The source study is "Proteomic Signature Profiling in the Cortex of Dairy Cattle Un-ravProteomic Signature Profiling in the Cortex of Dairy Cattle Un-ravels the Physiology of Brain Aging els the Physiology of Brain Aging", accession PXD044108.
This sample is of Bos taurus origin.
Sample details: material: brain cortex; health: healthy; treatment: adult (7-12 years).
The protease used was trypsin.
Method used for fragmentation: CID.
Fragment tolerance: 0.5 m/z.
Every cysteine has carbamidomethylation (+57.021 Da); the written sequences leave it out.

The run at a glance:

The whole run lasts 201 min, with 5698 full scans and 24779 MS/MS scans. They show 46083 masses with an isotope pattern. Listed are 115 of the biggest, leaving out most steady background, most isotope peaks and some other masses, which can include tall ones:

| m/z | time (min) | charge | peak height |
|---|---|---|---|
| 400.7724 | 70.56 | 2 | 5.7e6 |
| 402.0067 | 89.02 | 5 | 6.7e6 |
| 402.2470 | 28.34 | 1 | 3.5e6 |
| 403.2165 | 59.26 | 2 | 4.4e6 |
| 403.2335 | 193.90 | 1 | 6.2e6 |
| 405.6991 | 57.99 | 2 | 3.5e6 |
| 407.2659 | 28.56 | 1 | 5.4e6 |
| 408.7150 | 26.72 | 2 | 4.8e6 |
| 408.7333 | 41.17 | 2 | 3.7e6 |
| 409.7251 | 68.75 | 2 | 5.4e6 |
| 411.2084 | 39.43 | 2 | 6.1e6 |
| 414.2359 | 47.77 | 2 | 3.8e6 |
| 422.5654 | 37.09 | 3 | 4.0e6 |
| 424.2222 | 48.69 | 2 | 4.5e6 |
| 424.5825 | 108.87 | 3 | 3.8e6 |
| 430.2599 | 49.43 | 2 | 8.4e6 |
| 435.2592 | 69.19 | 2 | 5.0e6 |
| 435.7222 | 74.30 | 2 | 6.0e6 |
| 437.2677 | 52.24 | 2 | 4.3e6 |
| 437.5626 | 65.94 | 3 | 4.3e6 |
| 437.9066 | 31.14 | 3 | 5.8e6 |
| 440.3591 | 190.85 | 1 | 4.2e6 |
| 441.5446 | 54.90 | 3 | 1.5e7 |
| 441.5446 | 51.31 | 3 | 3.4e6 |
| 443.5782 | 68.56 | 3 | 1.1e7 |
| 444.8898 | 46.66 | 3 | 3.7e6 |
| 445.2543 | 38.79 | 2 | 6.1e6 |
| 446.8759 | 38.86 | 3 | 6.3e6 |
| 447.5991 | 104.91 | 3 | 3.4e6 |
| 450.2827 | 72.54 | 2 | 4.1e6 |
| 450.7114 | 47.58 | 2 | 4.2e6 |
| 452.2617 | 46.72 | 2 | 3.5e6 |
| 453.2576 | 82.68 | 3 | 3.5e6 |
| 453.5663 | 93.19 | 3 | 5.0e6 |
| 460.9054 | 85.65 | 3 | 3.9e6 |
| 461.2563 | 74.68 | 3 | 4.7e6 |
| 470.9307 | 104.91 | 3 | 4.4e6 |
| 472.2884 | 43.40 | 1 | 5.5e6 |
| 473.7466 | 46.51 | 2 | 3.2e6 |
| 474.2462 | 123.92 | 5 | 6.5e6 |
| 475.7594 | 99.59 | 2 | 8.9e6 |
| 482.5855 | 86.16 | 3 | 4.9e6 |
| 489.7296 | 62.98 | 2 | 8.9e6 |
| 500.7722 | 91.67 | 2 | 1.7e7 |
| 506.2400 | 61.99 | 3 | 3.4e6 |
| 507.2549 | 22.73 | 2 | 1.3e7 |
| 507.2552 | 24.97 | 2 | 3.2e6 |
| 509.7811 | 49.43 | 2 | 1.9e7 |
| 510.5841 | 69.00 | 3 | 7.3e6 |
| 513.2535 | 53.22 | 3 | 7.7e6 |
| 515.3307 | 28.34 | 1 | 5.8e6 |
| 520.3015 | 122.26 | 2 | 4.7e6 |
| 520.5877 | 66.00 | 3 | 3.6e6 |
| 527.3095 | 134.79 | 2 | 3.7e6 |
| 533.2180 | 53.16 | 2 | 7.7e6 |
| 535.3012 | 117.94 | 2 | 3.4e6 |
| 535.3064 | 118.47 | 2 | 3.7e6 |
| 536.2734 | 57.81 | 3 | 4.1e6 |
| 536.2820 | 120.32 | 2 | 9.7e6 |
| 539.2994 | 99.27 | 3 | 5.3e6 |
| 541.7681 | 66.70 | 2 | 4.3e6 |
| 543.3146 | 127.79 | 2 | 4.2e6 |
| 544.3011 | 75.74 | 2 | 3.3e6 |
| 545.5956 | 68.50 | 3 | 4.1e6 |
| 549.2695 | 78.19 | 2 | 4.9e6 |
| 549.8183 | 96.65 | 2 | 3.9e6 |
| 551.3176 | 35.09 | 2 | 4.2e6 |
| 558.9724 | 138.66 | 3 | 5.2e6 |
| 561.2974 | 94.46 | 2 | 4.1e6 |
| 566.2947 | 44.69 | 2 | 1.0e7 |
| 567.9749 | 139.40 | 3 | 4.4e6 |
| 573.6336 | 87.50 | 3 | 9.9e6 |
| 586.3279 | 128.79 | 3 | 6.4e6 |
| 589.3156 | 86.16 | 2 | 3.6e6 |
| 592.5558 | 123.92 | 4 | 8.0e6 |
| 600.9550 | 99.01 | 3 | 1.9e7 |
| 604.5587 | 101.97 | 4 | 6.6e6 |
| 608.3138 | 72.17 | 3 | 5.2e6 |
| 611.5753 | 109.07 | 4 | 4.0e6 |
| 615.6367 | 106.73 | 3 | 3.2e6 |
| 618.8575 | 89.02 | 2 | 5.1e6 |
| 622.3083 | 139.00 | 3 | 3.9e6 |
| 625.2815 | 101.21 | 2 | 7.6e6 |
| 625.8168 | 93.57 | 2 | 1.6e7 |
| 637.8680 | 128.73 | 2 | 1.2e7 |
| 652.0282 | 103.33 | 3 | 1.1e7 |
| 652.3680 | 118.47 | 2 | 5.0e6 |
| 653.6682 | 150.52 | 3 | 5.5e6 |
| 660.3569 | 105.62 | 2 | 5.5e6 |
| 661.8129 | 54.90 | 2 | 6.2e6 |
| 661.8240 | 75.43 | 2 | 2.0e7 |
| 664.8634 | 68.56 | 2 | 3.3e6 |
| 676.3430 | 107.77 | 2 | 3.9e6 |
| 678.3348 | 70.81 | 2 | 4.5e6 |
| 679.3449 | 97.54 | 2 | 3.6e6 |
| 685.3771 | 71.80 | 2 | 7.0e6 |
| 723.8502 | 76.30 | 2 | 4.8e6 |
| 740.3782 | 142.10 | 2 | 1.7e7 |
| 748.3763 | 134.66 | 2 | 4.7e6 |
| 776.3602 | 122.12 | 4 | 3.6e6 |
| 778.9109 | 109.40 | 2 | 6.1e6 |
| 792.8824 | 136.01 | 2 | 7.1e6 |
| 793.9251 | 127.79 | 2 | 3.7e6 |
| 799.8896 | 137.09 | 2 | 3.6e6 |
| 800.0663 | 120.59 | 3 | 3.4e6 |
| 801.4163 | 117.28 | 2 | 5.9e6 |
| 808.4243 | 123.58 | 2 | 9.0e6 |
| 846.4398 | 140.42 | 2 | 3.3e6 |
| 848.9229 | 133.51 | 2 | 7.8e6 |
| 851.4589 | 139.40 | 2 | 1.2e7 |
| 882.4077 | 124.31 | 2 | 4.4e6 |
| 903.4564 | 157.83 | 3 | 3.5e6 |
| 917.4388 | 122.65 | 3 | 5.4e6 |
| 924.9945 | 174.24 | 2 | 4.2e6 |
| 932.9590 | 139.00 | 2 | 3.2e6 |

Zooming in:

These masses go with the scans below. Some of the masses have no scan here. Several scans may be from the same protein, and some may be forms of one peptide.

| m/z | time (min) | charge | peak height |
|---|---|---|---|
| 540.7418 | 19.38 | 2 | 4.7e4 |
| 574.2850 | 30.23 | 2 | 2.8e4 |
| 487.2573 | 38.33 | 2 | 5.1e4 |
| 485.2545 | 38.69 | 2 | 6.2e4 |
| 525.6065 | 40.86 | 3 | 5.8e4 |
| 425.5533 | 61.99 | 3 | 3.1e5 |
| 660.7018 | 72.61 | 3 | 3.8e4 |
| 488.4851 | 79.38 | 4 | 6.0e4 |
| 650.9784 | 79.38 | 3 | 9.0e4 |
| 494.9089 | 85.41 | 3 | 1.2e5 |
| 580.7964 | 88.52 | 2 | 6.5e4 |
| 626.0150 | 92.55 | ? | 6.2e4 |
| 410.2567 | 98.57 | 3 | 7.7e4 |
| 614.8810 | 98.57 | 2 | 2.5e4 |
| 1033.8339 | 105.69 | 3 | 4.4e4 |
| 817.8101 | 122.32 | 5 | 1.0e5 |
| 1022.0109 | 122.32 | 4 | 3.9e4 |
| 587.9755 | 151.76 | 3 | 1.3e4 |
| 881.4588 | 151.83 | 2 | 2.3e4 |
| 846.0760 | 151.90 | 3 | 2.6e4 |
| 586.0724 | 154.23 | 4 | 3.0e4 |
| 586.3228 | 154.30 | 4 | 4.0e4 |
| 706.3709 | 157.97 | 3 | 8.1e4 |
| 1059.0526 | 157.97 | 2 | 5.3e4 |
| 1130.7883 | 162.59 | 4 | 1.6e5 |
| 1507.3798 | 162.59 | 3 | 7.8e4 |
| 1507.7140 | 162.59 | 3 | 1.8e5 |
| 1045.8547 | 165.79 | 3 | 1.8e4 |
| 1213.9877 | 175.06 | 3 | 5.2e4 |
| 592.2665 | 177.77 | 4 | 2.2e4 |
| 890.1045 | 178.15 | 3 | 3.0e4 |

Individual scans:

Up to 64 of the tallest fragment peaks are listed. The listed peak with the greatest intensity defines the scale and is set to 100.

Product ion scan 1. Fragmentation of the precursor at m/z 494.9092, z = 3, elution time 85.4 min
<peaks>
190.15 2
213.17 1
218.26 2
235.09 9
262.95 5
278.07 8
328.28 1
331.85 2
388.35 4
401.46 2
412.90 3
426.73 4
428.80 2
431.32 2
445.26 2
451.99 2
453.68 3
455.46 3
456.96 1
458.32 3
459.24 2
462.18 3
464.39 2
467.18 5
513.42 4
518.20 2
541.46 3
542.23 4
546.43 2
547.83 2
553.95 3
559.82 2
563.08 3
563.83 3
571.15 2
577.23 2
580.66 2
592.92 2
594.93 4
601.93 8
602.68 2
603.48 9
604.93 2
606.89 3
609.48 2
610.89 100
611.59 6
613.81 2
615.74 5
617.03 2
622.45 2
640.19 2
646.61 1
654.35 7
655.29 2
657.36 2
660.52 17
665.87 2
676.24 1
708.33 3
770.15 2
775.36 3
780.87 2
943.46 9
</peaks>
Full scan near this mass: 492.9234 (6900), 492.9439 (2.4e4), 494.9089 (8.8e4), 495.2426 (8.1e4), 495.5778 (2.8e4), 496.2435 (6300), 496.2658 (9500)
Shortlist:
  YVNLREPSMDMK (0.99)
Source protein: NADH dehydrogenase [ubiquinone] iron-sulfur protein 8, mitochondrial (NDUFS8, P42028)
Peak labels: y(2) 278.07, y(6) 708.33, y(9)++ 553.95, y(10)++ 610.89, y(11)++ 660.52, b(6) 775.36, b(6)++ 388.35, b(10)++ 603.48, a(2) 235.09

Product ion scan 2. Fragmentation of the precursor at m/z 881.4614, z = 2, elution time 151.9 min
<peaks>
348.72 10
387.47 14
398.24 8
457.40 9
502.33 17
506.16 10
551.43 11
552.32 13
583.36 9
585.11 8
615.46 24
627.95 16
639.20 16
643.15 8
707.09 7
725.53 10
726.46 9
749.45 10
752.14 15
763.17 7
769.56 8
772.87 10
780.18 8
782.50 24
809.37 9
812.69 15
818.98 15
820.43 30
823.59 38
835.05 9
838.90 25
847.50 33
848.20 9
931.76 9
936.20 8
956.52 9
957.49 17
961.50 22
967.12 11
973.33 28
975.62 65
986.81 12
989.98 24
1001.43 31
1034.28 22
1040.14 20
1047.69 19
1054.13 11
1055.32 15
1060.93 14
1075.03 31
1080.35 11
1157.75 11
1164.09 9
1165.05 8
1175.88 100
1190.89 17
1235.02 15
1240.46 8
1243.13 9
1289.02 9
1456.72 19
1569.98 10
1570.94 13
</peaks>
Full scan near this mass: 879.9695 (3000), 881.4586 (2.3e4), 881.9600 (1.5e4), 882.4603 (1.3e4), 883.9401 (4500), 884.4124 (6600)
Shortlist:
  QEESITVQTMIDVLR (0.99)
Source protein: Secernin-1 (SCRN1, P83939)
Peak labels: y(3) 387.47, y(4) 502.33, y(5) 615.46, y(7) 847.50, y(8) 975.62, y(10) 1175.88, y(10)-H2O 1157.75, b(7)-H2O 769.56, b(13)-H2O 1456.72

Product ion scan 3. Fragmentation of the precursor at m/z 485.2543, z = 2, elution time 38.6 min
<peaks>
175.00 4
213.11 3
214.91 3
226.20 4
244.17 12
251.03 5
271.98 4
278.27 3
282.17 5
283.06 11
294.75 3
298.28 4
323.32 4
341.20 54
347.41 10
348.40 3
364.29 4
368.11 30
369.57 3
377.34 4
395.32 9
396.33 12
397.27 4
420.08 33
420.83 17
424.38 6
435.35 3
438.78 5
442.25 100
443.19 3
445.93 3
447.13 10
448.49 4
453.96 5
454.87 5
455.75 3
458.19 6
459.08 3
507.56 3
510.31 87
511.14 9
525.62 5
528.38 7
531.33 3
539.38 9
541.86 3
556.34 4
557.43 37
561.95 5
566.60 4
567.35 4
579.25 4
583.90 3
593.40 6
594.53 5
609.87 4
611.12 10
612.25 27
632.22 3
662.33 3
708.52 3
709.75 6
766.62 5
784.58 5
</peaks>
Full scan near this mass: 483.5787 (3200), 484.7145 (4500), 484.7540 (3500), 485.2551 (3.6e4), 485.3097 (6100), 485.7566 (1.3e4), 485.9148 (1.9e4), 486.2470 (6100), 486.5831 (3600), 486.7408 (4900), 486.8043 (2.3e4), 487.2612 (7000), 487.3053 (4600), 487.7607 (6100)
Shortlist:
  QGNIDTPPK (0.99)
Source protein: Vesicle amine transport 1 like (VAT1L, F6RA71)
Peak labels: y(2) 244.17, y(3) 341.20, y(4) 442.25, y(5) 557.43, b(5) 528.38, y(2)-H2O 226.20, y(5)-H2O 539.38, b(3)-H2O 282.17, b(3)-NH3 283.06, b(4)-H2O 395.32, b(4)-NH3 396.33, b(5)-H2O 510.31, b(6)-NH3 612.25, b(4)-NH3 iso1 397.27, y(4) iso1 443.19, b(5)-H2O iso1 511.14

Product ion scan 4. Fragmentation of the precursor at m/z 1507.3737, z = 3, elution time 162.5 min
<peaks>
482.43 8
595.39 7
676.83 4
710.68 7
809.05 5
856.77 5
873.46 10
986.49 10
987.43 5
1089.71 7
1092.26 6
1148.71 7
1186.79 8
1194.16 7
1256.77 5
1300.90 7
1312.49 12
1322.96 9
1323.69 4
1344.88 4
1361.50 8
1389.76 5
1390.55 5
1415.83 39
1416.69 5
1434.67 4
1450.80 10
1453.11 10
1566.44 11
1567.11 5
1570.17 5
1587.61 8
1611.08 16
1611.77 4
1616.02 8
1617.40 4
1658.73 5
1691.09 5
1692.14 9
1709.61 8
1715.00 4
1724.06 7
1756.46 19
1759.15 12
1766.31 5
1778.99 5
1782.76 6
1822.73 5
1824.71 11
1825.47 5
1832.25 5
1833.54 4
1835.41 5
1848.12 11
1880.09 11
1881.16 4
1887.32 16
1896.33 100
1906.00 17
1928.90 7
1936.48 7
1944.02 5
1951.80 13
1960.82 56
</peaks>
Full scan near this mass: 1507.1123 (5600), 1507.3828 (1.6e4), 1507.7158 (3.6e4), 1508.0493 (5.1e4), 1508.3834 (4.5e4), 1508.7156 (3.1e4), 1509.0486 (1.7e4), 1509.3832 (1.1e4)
Shortlist:
  VSDTVVEPYNATLSVHQLVENTDETYSIDNEALYDICFR (0.90)
Source protein: a variant or close relative of Tubulin beta-2B chain (TUBB2B, Q6B856)
Peak labels: y(3) 482.43, y(4) 595.39, y(5) 710.68, y(6) 873.46, y(7) 986.49, y(9) 1186.79, y(10) 1300.90, y(11) 1415.83, y(13) 1616.02, y(14) 1778.99, y(15) 1880.09, y(26)++ 1566.44, y(30)++ 1766.31, y(32)++ 1896.33, y(33)++ 1960.82, b(13) 1389.76, b(21)++ 1148.71, b(23)++ 1256.77, b(26)++ 1453.11, b(29)++ 1611.08, b(33)++ 1824.71, b(34)++ 1906.00, y(32)-H2O++ 1887.32, y(33)-H2O++ 1951.80, b(24)-H2O++ 1312.49, b(32)-H2O++ 1759.15, y(7) iso1 987.43, y(11) iso1 1416.69, y(15) iso1 1881.16

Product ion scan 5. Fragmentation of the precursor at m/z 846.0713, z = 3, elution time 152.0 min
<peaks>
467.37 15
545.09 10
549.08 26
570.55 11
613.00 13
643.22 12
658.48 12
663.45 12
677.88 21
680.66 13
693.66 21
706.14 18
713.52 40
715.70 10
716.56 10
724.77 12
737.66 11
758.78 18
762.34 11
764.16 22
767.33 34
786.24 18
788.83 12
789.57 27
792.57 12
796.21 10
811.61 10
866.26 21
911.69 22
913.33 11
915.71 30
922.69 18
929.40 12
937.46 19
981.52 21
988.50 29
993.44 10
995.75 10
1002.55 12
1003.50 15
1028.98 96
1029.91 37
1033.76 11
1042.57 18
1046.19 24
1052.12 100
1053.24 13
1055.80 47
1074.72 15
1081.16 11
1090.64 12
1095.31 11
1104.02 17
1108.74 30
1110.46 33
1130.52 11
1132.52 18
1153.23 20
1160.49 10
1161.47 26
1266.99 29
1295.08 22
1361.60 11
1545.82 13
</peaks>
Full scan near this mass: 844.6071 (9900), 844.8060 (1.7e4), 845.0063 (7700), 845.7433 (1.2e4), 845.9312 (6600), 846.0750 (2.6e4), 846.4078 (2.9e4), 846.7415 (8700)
Shortlist:
  TNTEDMLSQLHTN(+0.98)LLGSMLTCR (0.85)
  TNTEDMLSQ(+0.98)LHTNLLGSMLTCR (0.05)
The peaks do not settle the modification site.
Source protein: 3-oxoacyl-[acyl-carrier-protein] reductase (CBR4, A4IFA7)
Peak labels (top candidate): y(6) 767.33, y(8) 937.46, y(13)++ 758.78, y(17)++ 988.50, y(18)++ 1046.19, y(19)++ 1110.46, y(20)++ 1161.47, b(17)++ 929.40, y(4) or y(14)+++ 549.08

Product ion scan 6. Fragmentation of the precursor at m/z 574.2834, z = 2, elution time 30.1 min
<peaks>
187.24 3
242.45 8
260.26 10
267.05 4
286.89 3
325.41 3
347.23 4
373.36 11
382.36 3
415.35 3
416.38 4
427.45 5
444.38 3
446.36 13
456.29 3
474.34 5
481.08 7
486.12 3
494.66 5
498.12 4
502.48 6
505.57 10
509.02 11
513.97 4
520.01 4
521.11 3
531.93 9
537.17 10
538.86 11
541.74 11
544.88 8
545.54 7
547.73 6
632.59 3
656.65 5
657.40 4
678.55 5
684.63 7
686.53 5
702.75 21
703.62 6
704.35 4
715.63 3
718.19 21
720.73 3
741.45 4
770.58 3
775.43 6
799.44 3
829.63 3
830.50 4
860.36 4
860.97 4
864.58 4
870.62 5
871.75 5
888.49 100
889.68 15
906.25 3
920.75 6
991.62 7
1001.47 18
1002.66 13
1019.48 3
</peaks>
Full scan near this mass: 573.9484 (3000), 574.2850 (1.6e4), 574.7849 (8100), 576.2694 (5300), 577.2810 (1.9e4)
Shortlist:
  RSEAEEGEIK (0.99)
Source protein: Erythrocyte membrane protein band 4.1 like 1 (EPB41L1, A0A3Q1MGI4)
Peak labels: y(2) 260.26, y(4) 446.36, y(6) 704.35, y(7) 775.43, y(9) 991.62, b(3) 373.36, b(4) 444.38, b(8) 888.49, b(9) 1001.47, y(6)-H2O 686.53, b(7)-H2O 741.45, a(4) 416.38, b(8) iso1 889.68, b(9) iso1 1002.66

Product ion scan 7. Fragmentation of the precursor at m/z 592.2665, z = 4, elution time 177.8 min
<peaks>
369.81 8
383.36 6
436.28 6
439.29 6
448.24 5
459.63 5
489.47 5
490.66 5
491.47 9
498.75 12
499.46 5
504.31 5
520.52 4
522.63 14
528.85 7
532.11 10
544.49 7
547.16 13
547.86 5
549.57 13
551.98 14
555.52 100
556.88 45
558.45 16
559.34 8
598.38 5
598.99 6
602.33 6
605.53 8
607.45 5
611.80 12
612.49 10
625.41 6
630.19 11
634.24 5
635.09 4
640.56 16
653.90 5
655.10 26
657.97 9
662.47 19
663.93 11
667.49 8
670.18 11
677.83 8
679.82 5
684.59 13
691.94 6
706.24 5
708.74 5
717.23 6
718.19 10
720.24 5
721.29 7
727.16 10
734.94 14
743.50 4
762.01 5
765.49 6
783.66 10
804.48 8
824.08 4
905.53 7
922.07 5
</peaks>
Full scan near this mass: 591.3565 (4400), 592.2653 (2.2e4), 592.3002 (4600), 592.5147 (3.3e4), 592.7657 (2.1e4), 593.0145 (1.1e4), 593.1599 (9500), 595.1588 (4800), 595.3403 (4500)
Shortlist: unknown

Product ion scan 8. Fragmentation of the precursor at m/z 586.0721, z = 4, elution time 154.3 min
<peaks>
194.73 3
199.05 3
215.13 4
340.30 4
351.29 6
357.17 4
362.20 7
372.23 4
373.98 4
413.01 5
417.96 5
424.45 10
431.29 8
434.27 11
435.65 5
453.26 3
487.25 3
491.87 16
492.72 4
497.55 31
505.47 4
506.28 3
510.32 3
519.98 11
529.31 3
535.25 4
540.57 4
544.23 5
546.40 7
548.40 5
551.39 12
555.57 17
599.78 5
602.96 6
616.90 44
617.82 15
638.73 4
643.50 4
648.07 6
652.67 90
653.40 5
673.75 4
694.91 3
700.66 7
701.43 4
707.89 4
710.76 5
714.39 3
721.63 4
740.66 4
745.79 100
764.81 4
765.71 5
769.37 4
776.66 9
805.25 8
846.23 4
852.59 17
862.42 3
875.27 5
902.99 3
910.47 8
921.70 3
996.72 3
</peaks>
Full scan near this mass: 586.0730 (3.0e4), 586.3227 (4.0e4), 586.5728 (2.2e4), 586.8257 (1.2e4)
Shortlist:
  IKPVVDSLWALEEVKEAMQR (0.99)
Source protein: Vesicle amine transport 1 like (VAT1L, F6RA71)
Peak labels: y(3) 434.27, y(10)++ 616.90, y(11)++ 652.67, y(12)++ 745.79, y(12)+++ 497.55, y(15)++ 902.99, b(8) 852.59, b(9)++ 519.98, b(10)++ 555.57

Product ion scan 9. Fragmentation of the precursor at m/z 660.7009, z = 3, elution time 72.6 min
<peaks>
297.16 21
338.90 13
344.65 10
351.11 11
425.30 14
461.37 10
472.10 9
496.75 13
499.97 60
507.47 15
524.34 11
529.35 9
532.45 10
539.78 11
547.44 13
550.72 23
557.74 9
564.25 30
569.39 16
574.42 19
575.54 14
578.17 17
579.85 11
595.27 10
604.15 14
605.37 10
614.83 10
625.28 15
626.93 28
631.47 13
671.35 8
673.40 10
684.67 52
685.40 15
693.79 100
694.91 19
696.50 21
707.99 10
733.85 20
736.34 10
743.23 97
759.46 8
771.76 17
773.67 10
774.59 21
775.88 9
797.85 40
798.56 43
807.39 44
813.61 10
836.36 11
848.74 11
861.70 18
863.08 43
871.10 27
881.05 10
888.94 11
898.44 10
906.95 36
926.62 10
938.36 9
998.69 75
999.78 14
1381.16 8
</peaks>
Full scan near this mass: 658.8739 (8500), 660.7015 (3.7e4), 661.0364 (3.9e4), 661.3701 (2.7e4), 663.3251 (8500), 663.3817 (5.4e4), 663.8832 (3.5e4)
Shortlist:
  APAQQVGTTKPQAQLSGLGK (0.99)
Source protein: Protein piccolo (PCLO, F1N415)
Peak labels: y(5) 461.37, y(6) 574.42, y(8) 773.67, y(10) 998.69, y(10)++ 499.97, y(11)++ 564.25, y(12)++ 614.83, y(14)++ 693.79, y(15)++ 743.23, y(16)++ 807.39, y(17)++ 871.10, y(18)++ 906.95, b(6) 595.27, b(18)++ 888.94, y(7)-NH3 685.40, b(4)-NH3 351.11, b(8)-NH3 736.34, b(9)-H2O 836.36, y(10) iso1 999.78

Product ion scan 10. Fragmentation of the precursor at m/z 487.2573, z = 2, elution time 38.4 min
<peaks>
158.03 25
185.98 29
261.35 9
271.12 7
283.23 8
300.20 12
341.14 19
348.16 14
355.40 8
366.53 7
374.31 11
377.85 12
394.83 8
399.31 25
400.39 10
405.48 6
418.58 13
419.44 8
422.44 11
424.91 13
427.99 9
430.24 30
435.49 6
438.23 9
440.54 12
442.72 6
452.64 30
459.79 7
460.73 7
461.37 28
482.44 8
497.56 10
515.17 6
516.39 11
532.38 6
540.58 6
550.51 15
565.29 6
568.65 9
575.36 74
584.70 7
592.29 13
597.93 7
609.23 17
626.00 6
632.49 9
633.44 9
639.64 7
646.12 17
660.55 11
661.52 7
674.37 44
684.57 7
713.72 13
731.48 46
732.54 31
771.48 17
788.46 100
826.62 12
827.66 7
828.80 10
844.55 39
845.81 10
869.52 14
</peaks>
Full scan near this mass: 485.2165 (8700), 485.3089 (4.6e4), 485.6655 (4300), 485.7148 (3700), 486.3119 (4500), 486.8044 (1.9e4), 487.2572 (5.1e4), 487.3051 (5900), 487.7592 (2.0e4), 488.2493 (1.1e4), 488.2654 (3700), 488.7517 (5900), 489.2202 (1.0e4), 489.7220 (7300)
Shortlist:
  NANVNLSNK (0.99)
Source protein: Ankyrin 3 (ANK3, A0AAA9RXF1)
Peak labels: y(2) 261.35, y(3) 348.16, y(4) 461.37, y(5) 575.36, y(6) 674.37, y(7) 788.46, y(7)++ 394.83, y(8)++ 430.24, b(2) 185.98, b(3) 300.20, b(4) 399.31, y(7)-NH3 771.48, b(3)-NH3 283.23, a(2) 158.03

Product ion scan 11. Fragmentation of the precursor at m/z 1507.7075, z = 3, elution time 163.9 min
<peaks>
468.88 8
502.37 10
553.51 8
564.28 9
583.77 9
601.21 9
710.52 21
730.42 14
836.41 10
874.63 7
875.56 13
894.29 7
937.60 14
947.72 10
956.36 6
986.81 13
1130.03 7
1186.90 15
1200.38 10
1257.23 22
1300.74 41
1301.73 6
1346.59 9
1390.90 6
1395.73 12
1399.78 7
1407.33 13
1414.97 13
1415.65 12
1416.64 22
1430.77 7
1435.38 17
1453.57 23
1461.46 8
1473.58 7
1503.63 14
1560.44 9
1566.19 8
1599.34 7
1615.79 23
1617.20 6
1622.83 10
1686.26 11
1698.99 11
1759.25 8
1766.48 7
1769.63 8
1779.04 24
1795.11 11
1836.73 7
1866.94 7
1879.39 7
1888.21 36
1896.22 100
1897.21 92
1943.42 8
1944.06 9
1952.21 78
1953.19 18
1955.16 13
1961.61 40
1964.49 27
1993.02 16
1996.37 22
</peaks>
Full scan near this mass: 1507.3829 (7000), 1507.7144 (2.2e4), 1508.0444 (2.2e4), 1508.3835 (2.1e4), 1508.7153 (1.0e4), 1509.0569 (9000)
Relative to scan 4, the neutral mass is about 1.00 Da heavier. Shared peaks include scan 4's y(9), y(10), y(11), y(13), y(14), y(26)++, y(30)++ and y(32)++.
Shortlist:
  VSDTVVEPYN(+0.98)ATLSVHQLVENTDETYSIDNEALYDICFR (0.70)
  VSDTVVEPYNATLSVHQLVEN(+0.98)TDETYSIDNEALYDICFR (0.05)
  VSDTVVEPYNATLSVHQ(+0.98)LVENTDETYSIDNEALYDICFR (0.05)
  none of these (0.20)
The peaks do not settle the modification site.
Source protein: a variant or close relative of Tubulin beta-2B chain (TUBB2B, Q6B856), if the peptide is right
Peak labels (top candidate): y(5) 710.52, y(7) 986.81, y(9) 1186.90, y(10) 1300.74, y(11) 1415.65, y(13) 1615.79, y(14) 1779.04, y(24)++ 1473.58, y(26)++ 1566.19, y(27)++ 1622.83, y(30)++ 1766.48, y(32)++ 1896.22, b(5) 502.37, b(7) 730.42, b(10)++ 553.51, b(13) 1390.90, b(18) 1955.16, b(23)++ 1257.23, y(33)-H2O++ 1952.21, y(10) iso1 1301.73

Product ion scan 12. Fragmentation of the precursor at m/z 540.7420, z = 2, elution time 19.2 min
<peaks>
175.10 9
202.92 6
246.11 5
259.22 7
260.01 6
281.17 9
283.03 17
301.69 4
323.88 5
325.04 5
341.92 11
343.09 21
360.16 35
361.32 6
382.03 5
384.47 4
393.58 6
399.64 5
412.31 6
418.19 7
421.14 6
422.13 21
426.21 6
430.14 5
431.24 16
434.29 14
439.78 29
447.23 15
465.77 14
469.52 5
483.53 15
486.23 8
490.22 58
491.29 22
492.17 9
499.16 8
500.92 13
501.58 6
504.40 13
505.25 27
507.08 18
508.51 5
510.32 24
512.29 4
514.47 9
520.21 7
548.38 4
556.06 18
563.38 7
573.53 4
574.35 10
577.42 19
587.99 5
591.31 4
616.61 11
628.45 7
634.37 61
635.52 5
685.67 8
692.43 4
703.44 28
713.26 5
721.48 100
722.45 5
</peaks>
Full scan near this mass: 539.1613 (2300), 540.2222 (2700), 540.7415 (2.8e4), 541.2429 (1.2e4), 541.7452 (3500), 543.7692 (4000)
Shortlist:
  (-17.03)-QTFSGSWER (0.99)
Source protein: CCM2 like scaffold protein (CCM2L, E1BN45)
Peak labels: y(1) 175.10, y(3) 490.22, y(4) 577.42, y(5) 634.37, y(6) 721.48, b(3) 360.16, b(4) 447.23, b(5) 504.40, b(6) 591.31, y(6)-H2O 703.44, b(3)-NH3 343.09, b(4)-NH3 430.14, b(5)-H2O 486.23, b(6)-NH3 574.35, y(3) iso1 491.29, y(5) iso1 635.52, y(6) iso1 722.45

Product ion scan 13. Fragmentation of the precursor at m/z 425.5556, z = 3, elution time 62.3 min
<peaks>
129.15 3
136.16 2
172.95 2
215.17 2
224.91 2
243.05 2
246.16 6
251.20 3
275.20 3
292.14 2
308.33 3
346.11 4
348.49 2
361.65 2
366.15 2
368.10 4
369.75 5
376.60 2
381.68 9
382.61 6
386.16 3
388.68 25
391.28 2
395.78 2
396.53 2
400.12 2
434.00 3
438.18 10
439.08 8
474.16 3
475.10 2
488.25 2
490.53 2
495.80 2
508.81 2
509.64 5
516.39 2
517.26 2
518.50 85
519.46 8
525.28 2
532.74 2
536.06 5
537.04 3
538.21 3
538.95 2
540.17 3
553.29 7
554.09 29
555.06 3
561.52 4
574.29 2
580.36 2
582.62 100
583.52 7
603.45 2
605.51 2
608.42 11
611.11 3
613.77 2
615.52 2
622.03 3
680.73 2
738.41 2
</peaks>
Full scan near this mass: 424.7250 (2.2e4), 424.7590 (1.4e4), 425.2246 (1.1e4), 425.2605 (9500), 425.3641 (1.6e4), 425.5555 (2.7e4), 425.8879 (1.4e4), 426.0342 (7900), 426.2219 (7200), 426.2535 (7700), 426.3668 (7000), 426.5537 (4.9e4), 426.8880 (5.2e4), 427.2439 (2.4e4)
Shortlist: no confident match

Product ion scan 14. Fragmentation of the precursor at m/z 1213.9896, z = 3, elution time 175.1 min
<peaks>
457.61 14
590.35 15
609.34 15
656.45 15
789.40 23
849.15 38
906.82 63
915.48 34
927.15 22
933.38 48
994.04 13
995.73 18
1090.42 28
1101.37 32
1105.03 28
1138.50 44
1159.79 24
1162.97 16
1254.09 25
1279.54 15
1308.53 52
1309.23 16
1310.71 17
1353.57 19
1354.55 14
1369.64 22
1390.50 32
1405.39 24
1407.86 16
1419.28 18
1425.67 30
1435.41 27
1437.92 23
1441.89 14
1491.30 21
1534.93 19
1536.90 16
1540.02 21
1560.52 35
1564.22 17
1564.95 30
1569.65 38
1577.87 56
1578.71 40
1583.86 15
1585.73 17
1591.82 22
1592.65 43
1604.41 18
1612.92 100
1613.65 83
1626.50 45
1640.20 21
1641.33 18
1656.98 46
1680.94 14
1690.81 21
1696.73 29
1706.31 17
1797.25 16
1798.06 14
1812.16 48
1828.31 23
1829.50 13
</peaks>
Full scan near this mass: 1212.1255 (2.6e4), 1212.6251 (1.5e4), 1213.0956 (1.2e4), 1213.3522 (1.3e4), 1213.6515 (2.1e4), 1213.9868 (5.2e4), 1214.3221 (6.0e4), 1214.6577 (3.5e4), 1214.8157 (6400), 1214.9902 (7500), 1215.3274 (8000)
Shortlist:
  LTISPDYAYGATGHPGIIPPNATLIFDVELLKLE picked at isotope +1 (0.50)
  LTISPDYAYGATGHPGIIPPN(+0.98)ATLIFDVELLKLE (0.15)
  none of these (0.35)
The 1 Da shift has two readings: isotope or deamidation.
Source protein: Peptidyl-prolyl cis-trans isomerase FKBP1A (FKBP1A, P18203), if the peptide is right
Peak labels (top candidate): y(16) 1812.16, y(16)++ 906.82, y(24)++ 1279.54, y(25)++ 1308.53, y(26)+++ 927.15, y(27)++ 1425.67, y(29)++ 1564.22, y(30)++ 1612.92, b(13) 1310.71, b(30)++ 1569.65, b(6)-H2O 609.34, b(16)-H2O 1583.86, b(17)-H2O++ 849.15, b(30)-H2O++ 1560.52, b(32)-H2O++ 1680.94

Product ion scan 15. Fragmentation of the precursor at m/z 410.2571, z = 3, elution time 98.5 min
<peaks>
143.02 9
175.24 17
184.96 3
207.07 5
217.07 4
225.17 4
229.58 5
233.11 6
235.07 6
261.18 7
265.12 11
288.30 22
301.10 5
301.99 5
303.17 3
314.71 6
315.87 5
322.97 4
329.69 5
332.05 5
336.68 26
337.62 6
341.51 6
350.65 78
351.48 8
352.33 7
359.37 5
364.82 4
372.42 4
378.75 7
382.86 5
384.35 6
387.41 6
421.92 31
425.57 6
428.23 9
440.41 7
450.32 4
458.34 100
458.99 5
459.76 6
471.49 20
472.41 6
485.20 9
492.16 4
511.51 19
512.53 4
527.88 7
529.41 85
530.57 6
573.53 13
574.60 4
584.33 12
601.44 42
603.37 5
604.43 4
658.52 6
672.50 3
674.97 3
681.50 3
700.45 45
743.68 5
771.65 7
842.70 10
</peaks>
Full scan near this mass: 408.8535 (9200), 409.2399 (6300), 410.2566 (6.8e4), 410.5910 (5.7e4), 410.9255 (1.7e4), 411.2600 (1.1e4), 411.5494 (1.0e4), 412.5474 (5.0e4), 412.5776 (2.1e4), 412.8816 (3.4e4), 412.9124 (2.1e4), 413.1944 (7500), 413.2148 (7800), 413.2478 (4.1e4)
Shortlist:
  IRPYAVAAVLR (0.99)
Source protein: Phenylalanine--tRNA ligase beta subunit (FARSB, A0AAF6DLW2)
Peak labels: y(1) 175.24, y(2) 288.30, y(3) 387.41, y(4) 458.34, y(5) 529.41, y(5)++ 265.12, b(5) 601.44, b(6) 700.45, b(7) 771.65, b(8) 842.70, b(8)++ 421.92, b(9)++ 471.49, b(10)++ 527.88, y(4)-H2O 440.41, y(7)++ or b(6)++ 350.65, y(5) iso1 530.57

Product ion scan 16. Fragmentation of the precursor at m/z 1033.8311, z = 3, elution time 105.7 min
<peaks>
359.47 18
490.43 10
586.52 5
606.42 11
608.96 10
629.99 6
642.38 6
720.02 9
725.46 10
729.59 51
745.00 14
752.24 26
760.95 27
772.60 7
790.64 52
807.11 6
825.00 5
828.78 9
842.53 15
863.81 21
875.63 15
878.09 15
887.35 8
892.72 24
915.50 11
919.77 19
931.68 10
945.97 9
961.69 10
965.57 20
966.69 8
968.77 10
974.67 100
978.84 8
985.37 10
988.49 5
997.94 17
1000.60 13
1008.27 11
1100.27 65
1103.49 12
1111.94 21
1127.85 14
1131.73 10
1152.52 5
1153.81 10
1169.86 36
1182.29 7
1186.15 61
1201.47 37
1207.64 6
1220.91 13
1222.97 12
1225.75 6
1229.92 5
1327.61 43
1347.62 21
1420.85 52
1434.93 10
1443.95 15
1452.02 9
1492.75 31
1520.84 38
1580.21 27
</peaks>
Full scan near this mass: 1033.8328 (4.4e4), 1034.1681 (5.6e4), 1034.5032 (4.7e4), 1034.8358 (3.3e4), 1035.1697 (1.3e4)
Shortlist:
  SYTTTGQDGLQPTAVSPTYSSDISPVSPSR (0.90)
Source protein: Synaptopodin (SYNPO, E1BA93)
Peak labels: y(3) 359.47, y(6) 642.38, y(7) 729.59, y(8) 842.53, y(11) 1131.73, y(14) 1492.75, y(15)++ 790.64, y(17)++ 875.63, y(19)++ 974.67, b(11) 1152.52, b(15) 1520.84, b(15)++ 760.95, b(19)++ 985.37, b(23)++ 1186.15, b(24)++ 1229.92, b(26)++ 1327.61, b(15)-H2O++ 752.24, b(24)-H2O++ 1220.91

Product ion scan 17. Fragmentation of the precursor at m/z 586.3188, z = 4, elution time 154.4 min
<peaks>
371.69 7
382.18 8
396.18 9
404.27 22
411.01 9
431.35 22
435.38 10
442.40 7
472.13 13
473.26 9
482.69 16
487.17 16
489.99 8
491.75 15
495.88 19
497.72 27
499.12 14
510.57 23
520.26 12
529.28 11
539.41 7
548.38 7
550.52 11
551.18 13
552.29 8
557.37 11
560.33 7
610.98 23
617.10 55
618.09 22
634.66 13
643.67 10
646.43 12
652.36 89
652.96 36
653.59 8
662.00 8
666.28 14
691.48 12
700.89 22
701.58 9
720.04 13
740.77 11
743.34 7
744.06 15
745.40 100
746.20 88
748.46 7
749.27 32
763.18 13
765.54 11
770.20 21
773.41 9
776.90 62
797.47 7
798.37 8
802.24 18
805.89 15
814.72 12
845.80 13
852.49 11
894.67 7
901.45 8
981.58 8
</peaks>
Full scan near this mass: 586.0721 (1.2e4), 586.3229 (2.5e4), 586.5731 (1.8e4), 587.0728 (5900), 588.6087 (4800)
Compared with scan 8, the neutral mass is about 0.99 Da heavier. Recurring here: that scan's b(8), y(10)++ and y(11)++.
Shortlist:
  IKPVVDSLWALEEVKEAMQ(+0.98)R (0.85)
  IKPVVDSLWALEEVKEAMQR picked at isotope +1 (0.05)
The 1 Da shift has two readings: isotope or deamidation.
Source protein: Vesicle amine transport 1 like (VAT1L, F6RA71)
Peak labels (top candidate): y(3) 435.38, y(6) 763.18, y(10)++ 617.10, y(11)++ 652.96, b(6) 652.36, b(8) 852.49, y(15)-H2O++ 894.67, y(6)-H2O or y(12)++ 745.40

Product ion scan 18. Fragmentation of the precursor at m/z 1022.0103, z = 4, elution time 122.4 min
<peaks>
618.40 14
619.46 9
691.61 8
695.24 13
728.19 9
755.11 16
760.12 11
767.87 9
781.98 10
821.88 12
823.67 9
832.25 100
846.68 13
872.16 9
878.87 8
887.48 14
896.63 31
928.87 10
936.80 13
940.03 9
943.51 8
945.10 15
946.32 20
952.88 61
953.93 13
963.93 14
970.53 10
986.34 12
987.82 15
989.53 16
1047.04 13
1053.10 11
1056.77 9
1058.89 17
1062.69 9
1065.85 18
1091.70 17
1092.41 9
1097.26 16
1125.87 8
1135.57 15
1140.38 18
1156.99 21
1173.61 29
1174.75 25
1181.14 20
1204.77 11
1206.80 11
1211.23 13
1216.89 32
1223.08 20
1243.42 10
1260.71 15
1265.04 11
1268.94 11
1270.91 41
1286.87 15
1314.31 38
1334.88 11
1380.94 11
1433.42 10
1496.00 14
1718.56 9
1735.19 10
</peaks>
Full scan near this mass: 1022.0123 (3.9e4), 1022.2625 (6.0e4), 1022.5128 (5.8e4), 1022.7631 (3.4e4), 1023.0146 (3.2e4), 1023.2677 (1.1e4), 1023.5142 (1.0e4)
Shortlist:
  GSYMEVEDNRSQVETDDLILKPGVVHVIDIDRGEEK (0.90)
Source protein: Aquaporin-4 (AQP4, O77750)
Peak labels: y(5) 618.40, y(10) 1173.61, y(13)++ 755.11, y(15)++ 832.25, y(17)++ 952.88, y(19)++ 1065.85, y(25)+++ 940.03, y(30)+++ 1140.38, b(19)++ 1091.70, b(22)++ 1260.71, b(34)+++ 1270.91, y(10) iso1 1174.75

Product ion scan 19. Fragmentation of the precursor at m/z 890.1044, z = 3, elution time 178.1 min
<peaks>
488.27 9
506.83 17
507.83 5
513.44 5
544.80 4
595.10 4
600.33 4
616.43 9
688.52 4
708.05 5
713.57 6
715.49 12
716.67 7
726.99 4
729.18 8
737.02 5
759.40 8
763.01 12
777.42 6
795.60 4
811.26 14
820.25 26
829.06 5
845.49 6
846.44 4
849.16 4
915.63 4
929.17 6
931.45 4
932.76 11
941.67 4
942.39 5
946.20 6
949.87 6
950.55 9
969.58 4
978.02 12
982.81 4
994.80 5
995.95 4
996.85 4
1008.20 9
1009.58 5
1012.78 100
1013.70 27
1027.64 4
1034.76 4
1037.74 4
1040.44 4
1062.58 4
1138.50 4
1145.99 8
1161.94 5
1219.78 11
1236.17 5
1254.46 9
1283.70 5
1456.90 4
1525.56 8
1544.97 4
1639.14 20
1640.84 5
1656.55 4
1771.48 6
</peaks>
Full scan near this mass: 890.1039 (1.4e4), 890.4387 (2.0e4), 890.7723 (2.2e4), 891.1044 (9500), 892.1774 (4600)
Shortlist:
  DACFTSLMNTLMASLPSLVQQQGR (0.99)
Source protein: Neurochondrin (NCDN, Q2KJ97)
Peak labels: y(4) 488.27, y(5) 616.43, y(6) 715.49, y(8) 915.63, y(9) 1012.78, y(9)++ 506.83, y(12) 1283.70, y(13)++ 708.05, y(19)++ 1037.74, y(21)++ 1161.94, b(7) 795.60, b(9) 1040.44, b(11) 1254.46, b(13) 1456.90, b(13)++ 729.18, b(15)++ 829.06, b(7)-H2O 777.42, b(15)-H2O++ 820.25, y(9) iso1 1013.70

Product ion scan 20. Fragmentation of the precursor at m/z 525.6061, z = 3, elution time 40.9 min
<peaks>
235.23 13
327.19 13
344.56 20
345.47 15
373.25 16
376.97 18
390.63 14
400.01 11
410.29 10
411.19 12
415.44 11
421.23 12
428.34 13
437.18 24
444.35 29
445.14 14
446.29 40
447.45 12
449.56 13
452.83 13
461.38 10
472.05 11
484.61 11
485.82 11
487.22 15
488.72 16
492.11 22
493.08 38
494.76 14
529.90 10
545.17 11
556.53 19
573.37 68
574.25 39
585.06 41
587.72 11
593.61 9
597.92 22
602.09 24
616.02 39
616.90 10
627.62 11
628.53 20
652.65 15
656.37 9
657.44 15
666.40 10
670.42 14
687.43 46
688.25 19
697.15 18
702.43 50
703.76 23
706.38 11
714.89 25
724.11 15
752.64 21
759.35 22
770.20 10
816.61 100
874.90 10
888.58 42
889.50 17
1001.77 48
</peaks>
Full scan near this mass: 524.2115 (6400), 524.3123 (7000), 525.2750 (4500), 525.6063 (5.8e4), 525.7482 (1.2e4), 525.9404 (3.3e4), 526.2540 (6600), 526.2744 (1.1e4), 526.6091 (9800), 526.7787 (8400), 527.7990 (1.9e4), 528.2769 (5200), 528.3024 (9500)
Against scan 6, this peptide measures about 427.24 Da heavier. Recurring here: scan 6's b(3), b(4), b(8) and b(9). Moved by the same mass: scan 6's y(2) to 687.43 (y(6) here).
Shortlist:
  RSEAEEGEIKTPTK (0.99)
Source protein: Erythrocyte membrane protein band 4.1 like 1 (EPB41L1, A0A3Q1MGI4)
Peak labels: y(4) 446.29, y(6) 687.43, y(6)++ 344.56, y(7) 816.61, y(11)++ 602.09, y(12)++ 666.40, b(3) 373.25, b(4) 444.35, b(5) 573.37, b(6) 702.43, b(7) 759.35, b(8) 888.58, b(9) 1001.77, b(11)++ 616.02, b(13)++ 714.89, y(4)-H2O or y(8)-H2O++ 428.34, y(4) iso1 447.45, y(6) iso1 688.25, b(8) iso1 889.50

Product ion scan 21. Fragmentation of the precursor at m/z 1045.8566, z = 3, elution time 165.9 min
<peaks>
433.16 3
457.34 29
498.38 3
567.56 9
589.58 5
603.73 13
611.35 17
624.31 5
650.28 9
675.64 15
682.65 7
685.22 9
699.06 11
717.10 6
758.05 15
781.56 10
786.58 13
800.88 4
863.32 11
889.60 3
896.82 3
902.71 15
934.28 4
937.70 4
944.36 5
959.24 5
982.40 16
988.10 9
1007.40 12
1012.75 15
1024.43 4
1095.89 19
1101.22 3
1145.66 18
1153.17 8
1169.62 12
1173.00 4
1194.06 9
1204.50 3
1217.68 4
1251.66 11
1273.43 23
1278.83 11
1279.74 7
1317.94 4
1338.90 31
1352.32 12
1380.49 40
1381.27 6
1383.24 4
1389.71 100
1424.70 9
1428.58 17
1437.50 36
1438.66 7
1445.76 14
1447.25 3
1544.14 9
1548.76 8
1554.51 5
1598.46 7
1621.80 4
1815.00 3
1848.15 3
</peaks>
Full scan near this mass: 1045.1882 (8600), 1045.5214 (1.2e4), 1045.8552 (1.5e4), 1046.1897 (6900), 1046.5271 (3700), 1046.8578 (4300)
Shortlist:
  ADIIHACDIIEDAAIAYGYNNIQMTLPK picked at isotope +2 (0.55)
  ADIIHACDIIEDAAIAYGYN(+0.98)NIQMTLPK picked at isotope +1 (0.30)
  none of these (0.15)
The 1 Da shift has two readings: isotope or deamidation.
Source protein: Phenylalanine--tRNA ligase beta subunit (FARSB, A0AAF6DLW2)
Peak labels (top candidate): y(5) 589.58, y(10)++ 611.35, y(11) 1278.83, b(7) 781.56, b(11) 1251.66, b(15) 1621.80, b(20)++ 1095.89, b(23)++ 1273.43, b(24)++ 1338.90, b(26)++ 1445.76, y(12)-NH3 1424.70, y(24)-H2O++ 1352.32, b(25)-H2O++ 1380.49, b(13) or b(26)-NH3++ 1437.50, y(11) iso1 1279.74

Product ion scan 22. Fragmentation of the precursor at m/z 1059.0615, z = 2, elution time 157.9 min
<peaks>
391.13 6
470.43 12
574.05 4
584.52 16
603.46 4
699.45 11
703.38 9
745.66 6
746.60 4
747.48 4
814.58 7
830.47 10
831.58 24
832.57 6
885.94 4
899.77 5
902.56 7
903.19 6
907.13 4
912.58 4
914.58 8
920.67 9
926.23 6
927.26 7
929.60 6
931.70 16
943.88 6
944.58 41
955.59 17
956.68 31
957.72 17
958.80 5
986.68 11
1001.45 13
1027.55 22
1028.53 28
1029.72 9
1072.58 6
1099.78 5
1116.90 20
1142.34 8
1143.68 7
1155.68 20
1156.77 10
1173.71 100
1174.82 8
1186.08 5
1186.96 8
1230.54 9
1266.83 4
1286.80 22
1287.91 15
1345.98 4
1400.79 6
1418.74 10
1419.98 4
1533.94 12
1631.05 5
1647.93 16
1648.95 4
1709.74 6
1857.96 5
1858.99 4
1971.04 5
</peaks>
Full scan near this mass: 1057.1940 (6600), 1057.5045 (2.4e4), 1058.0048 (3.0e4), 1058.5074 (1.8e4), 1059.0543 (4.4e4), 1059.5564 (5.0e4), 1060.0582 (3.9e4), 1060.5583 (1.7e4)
Shortlist:
  AIEIFEQIGANTMDNPLLK (0.90)
Source protein: Beta-soluble NSF attachment protein (NAPB, P81126)
Peak labels: y(4) 470.43, y(5) 584.52, y(6) 699.45, y(7) 830.47, y(8) 931.70, y(10) 1116.90, y(11) 1173.71, y(12) 1286.80, y(16)++ 902.56, b(6) 703.38, b(7) 831.58, b(8) 944.58, b(9) 1001.45, b(10) 1072.58, b(11) 1186.96, b(13) 1418.74, b(14) 1533.94, b(15) 1647.93, b(17) 1857.96, b(18) 1971.04, y(8)-NH3 914.58, y(9)-H2O 1027.55, y(9)-NH3 1028.53, y(10)-NH3 1099.78, y(11)-H2O 1155.68, b(7)-NH3 814.58, b(13)-H2O 1400.79, b(15)-NH3 1631.05, b(7) iso1 832.57, y(9)-NH3 iso1 1029.72, y(11)-H2O iso1 1156.77, y(11) iso1 1174.82, b(15) iso1 1648.95, b(17) iso1 1858.99

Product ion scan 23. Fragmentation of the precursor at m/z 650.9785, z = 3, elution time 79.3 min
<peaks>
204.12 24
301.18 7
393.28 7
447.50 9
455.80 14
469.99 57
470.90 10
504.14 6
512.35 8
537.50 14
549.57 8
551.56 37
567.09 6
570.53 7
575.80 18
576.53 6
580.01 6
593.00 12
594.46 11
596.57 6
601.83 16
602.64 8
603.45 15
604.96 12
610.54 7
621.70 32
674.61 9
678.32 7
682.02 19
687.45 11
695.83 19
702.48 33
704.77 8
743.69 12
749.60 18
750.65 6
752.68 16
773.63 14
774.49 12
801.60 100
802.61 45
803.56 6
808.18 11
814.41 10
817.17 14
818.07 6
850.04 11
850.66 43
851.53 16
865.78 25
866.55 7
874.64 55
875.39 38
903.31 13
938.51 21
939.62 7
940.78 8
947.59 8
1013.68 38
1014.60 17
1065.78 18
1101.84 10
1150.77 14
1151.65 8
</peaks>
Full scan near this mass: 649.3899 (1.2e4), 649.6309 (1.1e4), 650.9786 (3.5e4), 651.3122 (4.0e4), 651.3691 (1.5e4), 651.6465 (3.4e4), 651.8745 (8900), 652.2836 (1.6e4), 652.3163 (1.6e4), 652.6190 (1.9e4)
Shortlist:
  RGQTCVVHYTGMLEDGK (0.99)
Source protein: Peptidyl-prolyl cis-trans isomerase FKBP1A (FKBP1A, P18203)
Peak labels: y(2) 204.12, y(7) 749.60, y(8) 850.66, y(9) 1013.68, y(10) 1150.77, y(10)++ 575.80, y(14)+++ 537.50, b(5) 603.45, b(6) 702.48, b(7) 801.60, b(8) 938.51, b(8)++ 469.99, b(9) 1101.84, b(9)++ 551.56, b(10)++ 601.83, b(12)++ 695.83, b(13)++ 752.68, b(14)++ 817.17, b(15)++ 874.64, b(16)++ 903.31, y(3)-H2O 301.18, y(10)-H2O++ 567.09, b(10)-H2O++ 593.00, b(11)-H2O++ 621.70, b(13)-H2O++ 743.69, b(14)-H2O++ 808.18, b(15)-H2O++ 865.78, a(7) 773.63, y(7) iso1 750.65, b(7) iso1 802.61, y(8) iso1 851.53, b(8) iso1 939.62, y(9) iso1 1014.60, y(10) iso1 1151.65

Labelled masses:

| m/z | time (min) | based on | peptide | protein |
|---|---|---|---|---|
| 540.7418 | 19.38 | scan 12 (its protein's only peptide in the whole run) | (-17.03)-QTFSGSWER | CCM2L (rests on one peptide) |
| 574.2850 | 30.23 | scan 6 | RSEAEEGEIK | EPB41L1 |
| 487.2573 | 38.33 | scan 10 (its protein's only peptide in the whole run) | NANVNLSNK | ANK3 (rests on one peptide) |
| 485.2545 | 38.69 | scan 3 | QGNIDTPPK | VAT1L |
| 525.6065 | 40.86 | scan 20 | RSEAEEGEIKTPTK | EPB41L1 |
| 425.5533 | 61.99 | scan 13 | unassigned | - |
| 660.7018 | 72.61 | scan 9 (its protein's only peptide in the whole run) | APAQQVGTTKPQAQLSGLGK | PCLO (rests on one peptide) |
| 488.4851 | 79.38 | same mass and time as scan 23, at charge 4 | RGQTCVVHYTGMLEDGK | FKBP1A |
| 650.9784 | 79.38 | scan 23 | RGQTCVVHYTGMLEDGK | FKBP1A |
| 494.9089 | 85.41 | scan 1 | YVNLREPSMDMK | NDUFS8 |
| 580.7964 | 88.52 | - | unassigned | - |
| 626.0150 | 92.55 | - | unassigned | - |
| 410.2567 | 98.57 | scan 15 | IRPYAVAAVLR | FARSB |
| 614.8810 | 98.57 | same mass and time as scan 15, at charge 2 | IRPYAVAAVLR | FARSB |
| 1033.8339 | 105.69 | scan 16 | SYTTTGQDGLQPTAVSPTYSSDISPVSPSR | SYNPO |
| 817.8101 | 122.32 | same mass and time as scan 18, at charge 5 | GSYMEVEDNRSQVETDDLILKPGVVHVIDIDRGEEK | AQP4 |
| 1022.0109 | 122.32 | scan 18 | GSYMEVEDNRSQVETDDLILKPGVVHVIDIDRGEEK | AQP4 |
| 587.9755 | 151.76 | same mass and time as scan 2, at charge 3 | QEESITVQTMIDVLR | SCRN1 |
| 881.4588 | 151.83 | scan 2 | QEESITVQTMIDVLR | SCRN1 |
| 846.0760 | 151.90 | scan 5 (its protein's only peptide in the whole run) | TNTEDMLSQLHTN(+0.98)LLGSMLTCR (site uncertain) | CBR4 (rests on one peptide) |
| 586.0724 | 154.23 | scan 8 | IKPVVDSLWALEEVKEAMQR | VAT1L |
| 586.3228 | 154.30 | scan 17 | IKPVVDSLWALEEVKEAMQ(+0.98)R | VAT1L |
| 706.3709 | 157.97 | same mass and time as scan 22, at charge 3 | AIEIFEQIGANTMDNPLLK | NAPB |
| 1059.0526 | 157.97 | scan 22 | AIEIFEQIGANTMDNPLLK | NAPB |
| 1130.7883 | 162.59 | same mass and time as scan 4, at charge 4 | VSDTVVEPYNATLSVHQLVENTDETYSIDNEALYDICFR | a variant or close relative of TUBB2B |
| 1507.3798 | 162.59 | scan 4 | VSDTVVEPYNATLSVHQLVENTDETYSIDNEALYDICFR | a variant or close relative of TUBB2B |
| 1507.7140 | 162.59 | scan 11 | VSDTVVEPYN(+0.98)ATLSVHQLVENTDETYSIDNEALYDICFR (uncertain) | a variant or close relative of TUBB2B, if the peptide is right |
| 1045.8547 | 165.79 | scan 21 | ADIIHACDIIEDAAIAYGYNNIQMTLPK picked at isotope +2 (uncertain) | FARSB |
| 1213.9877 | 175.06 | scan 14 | LTISPDYAYGATGHPGIIPPNATLIFDVELLKLE picked at isotope +1 (only a guess) | FKBP1A, if the peptide is right |
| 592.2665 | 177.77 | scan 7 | unassigned | - |
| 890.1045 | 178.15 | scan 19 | DACFTSLMNTLMASLPSLVQQQGR | NCDN |

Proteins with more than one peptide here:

- Scans 3, 8 and 17: 2 peptides of Vesicle amine transport 1 like (VAT1L, F6RA71). These scans cover residues 190-198 and 448-467 of its 520 residues.
- Scans 6 and 20: 2 peptides of Erythrocyte membrane protein band 4.1 like 1 (EPB41L1, A0A3Q1MGI4). These scans cover residues 465-478 of its 904 residues.
- Scans 15 and 21: 2 peptides of Phenylalanine--tRNA ligase beta subunit (FARSB, A0AAF6DLW2). These scans cover residues 128-138 and 367-394 of its 600 residues.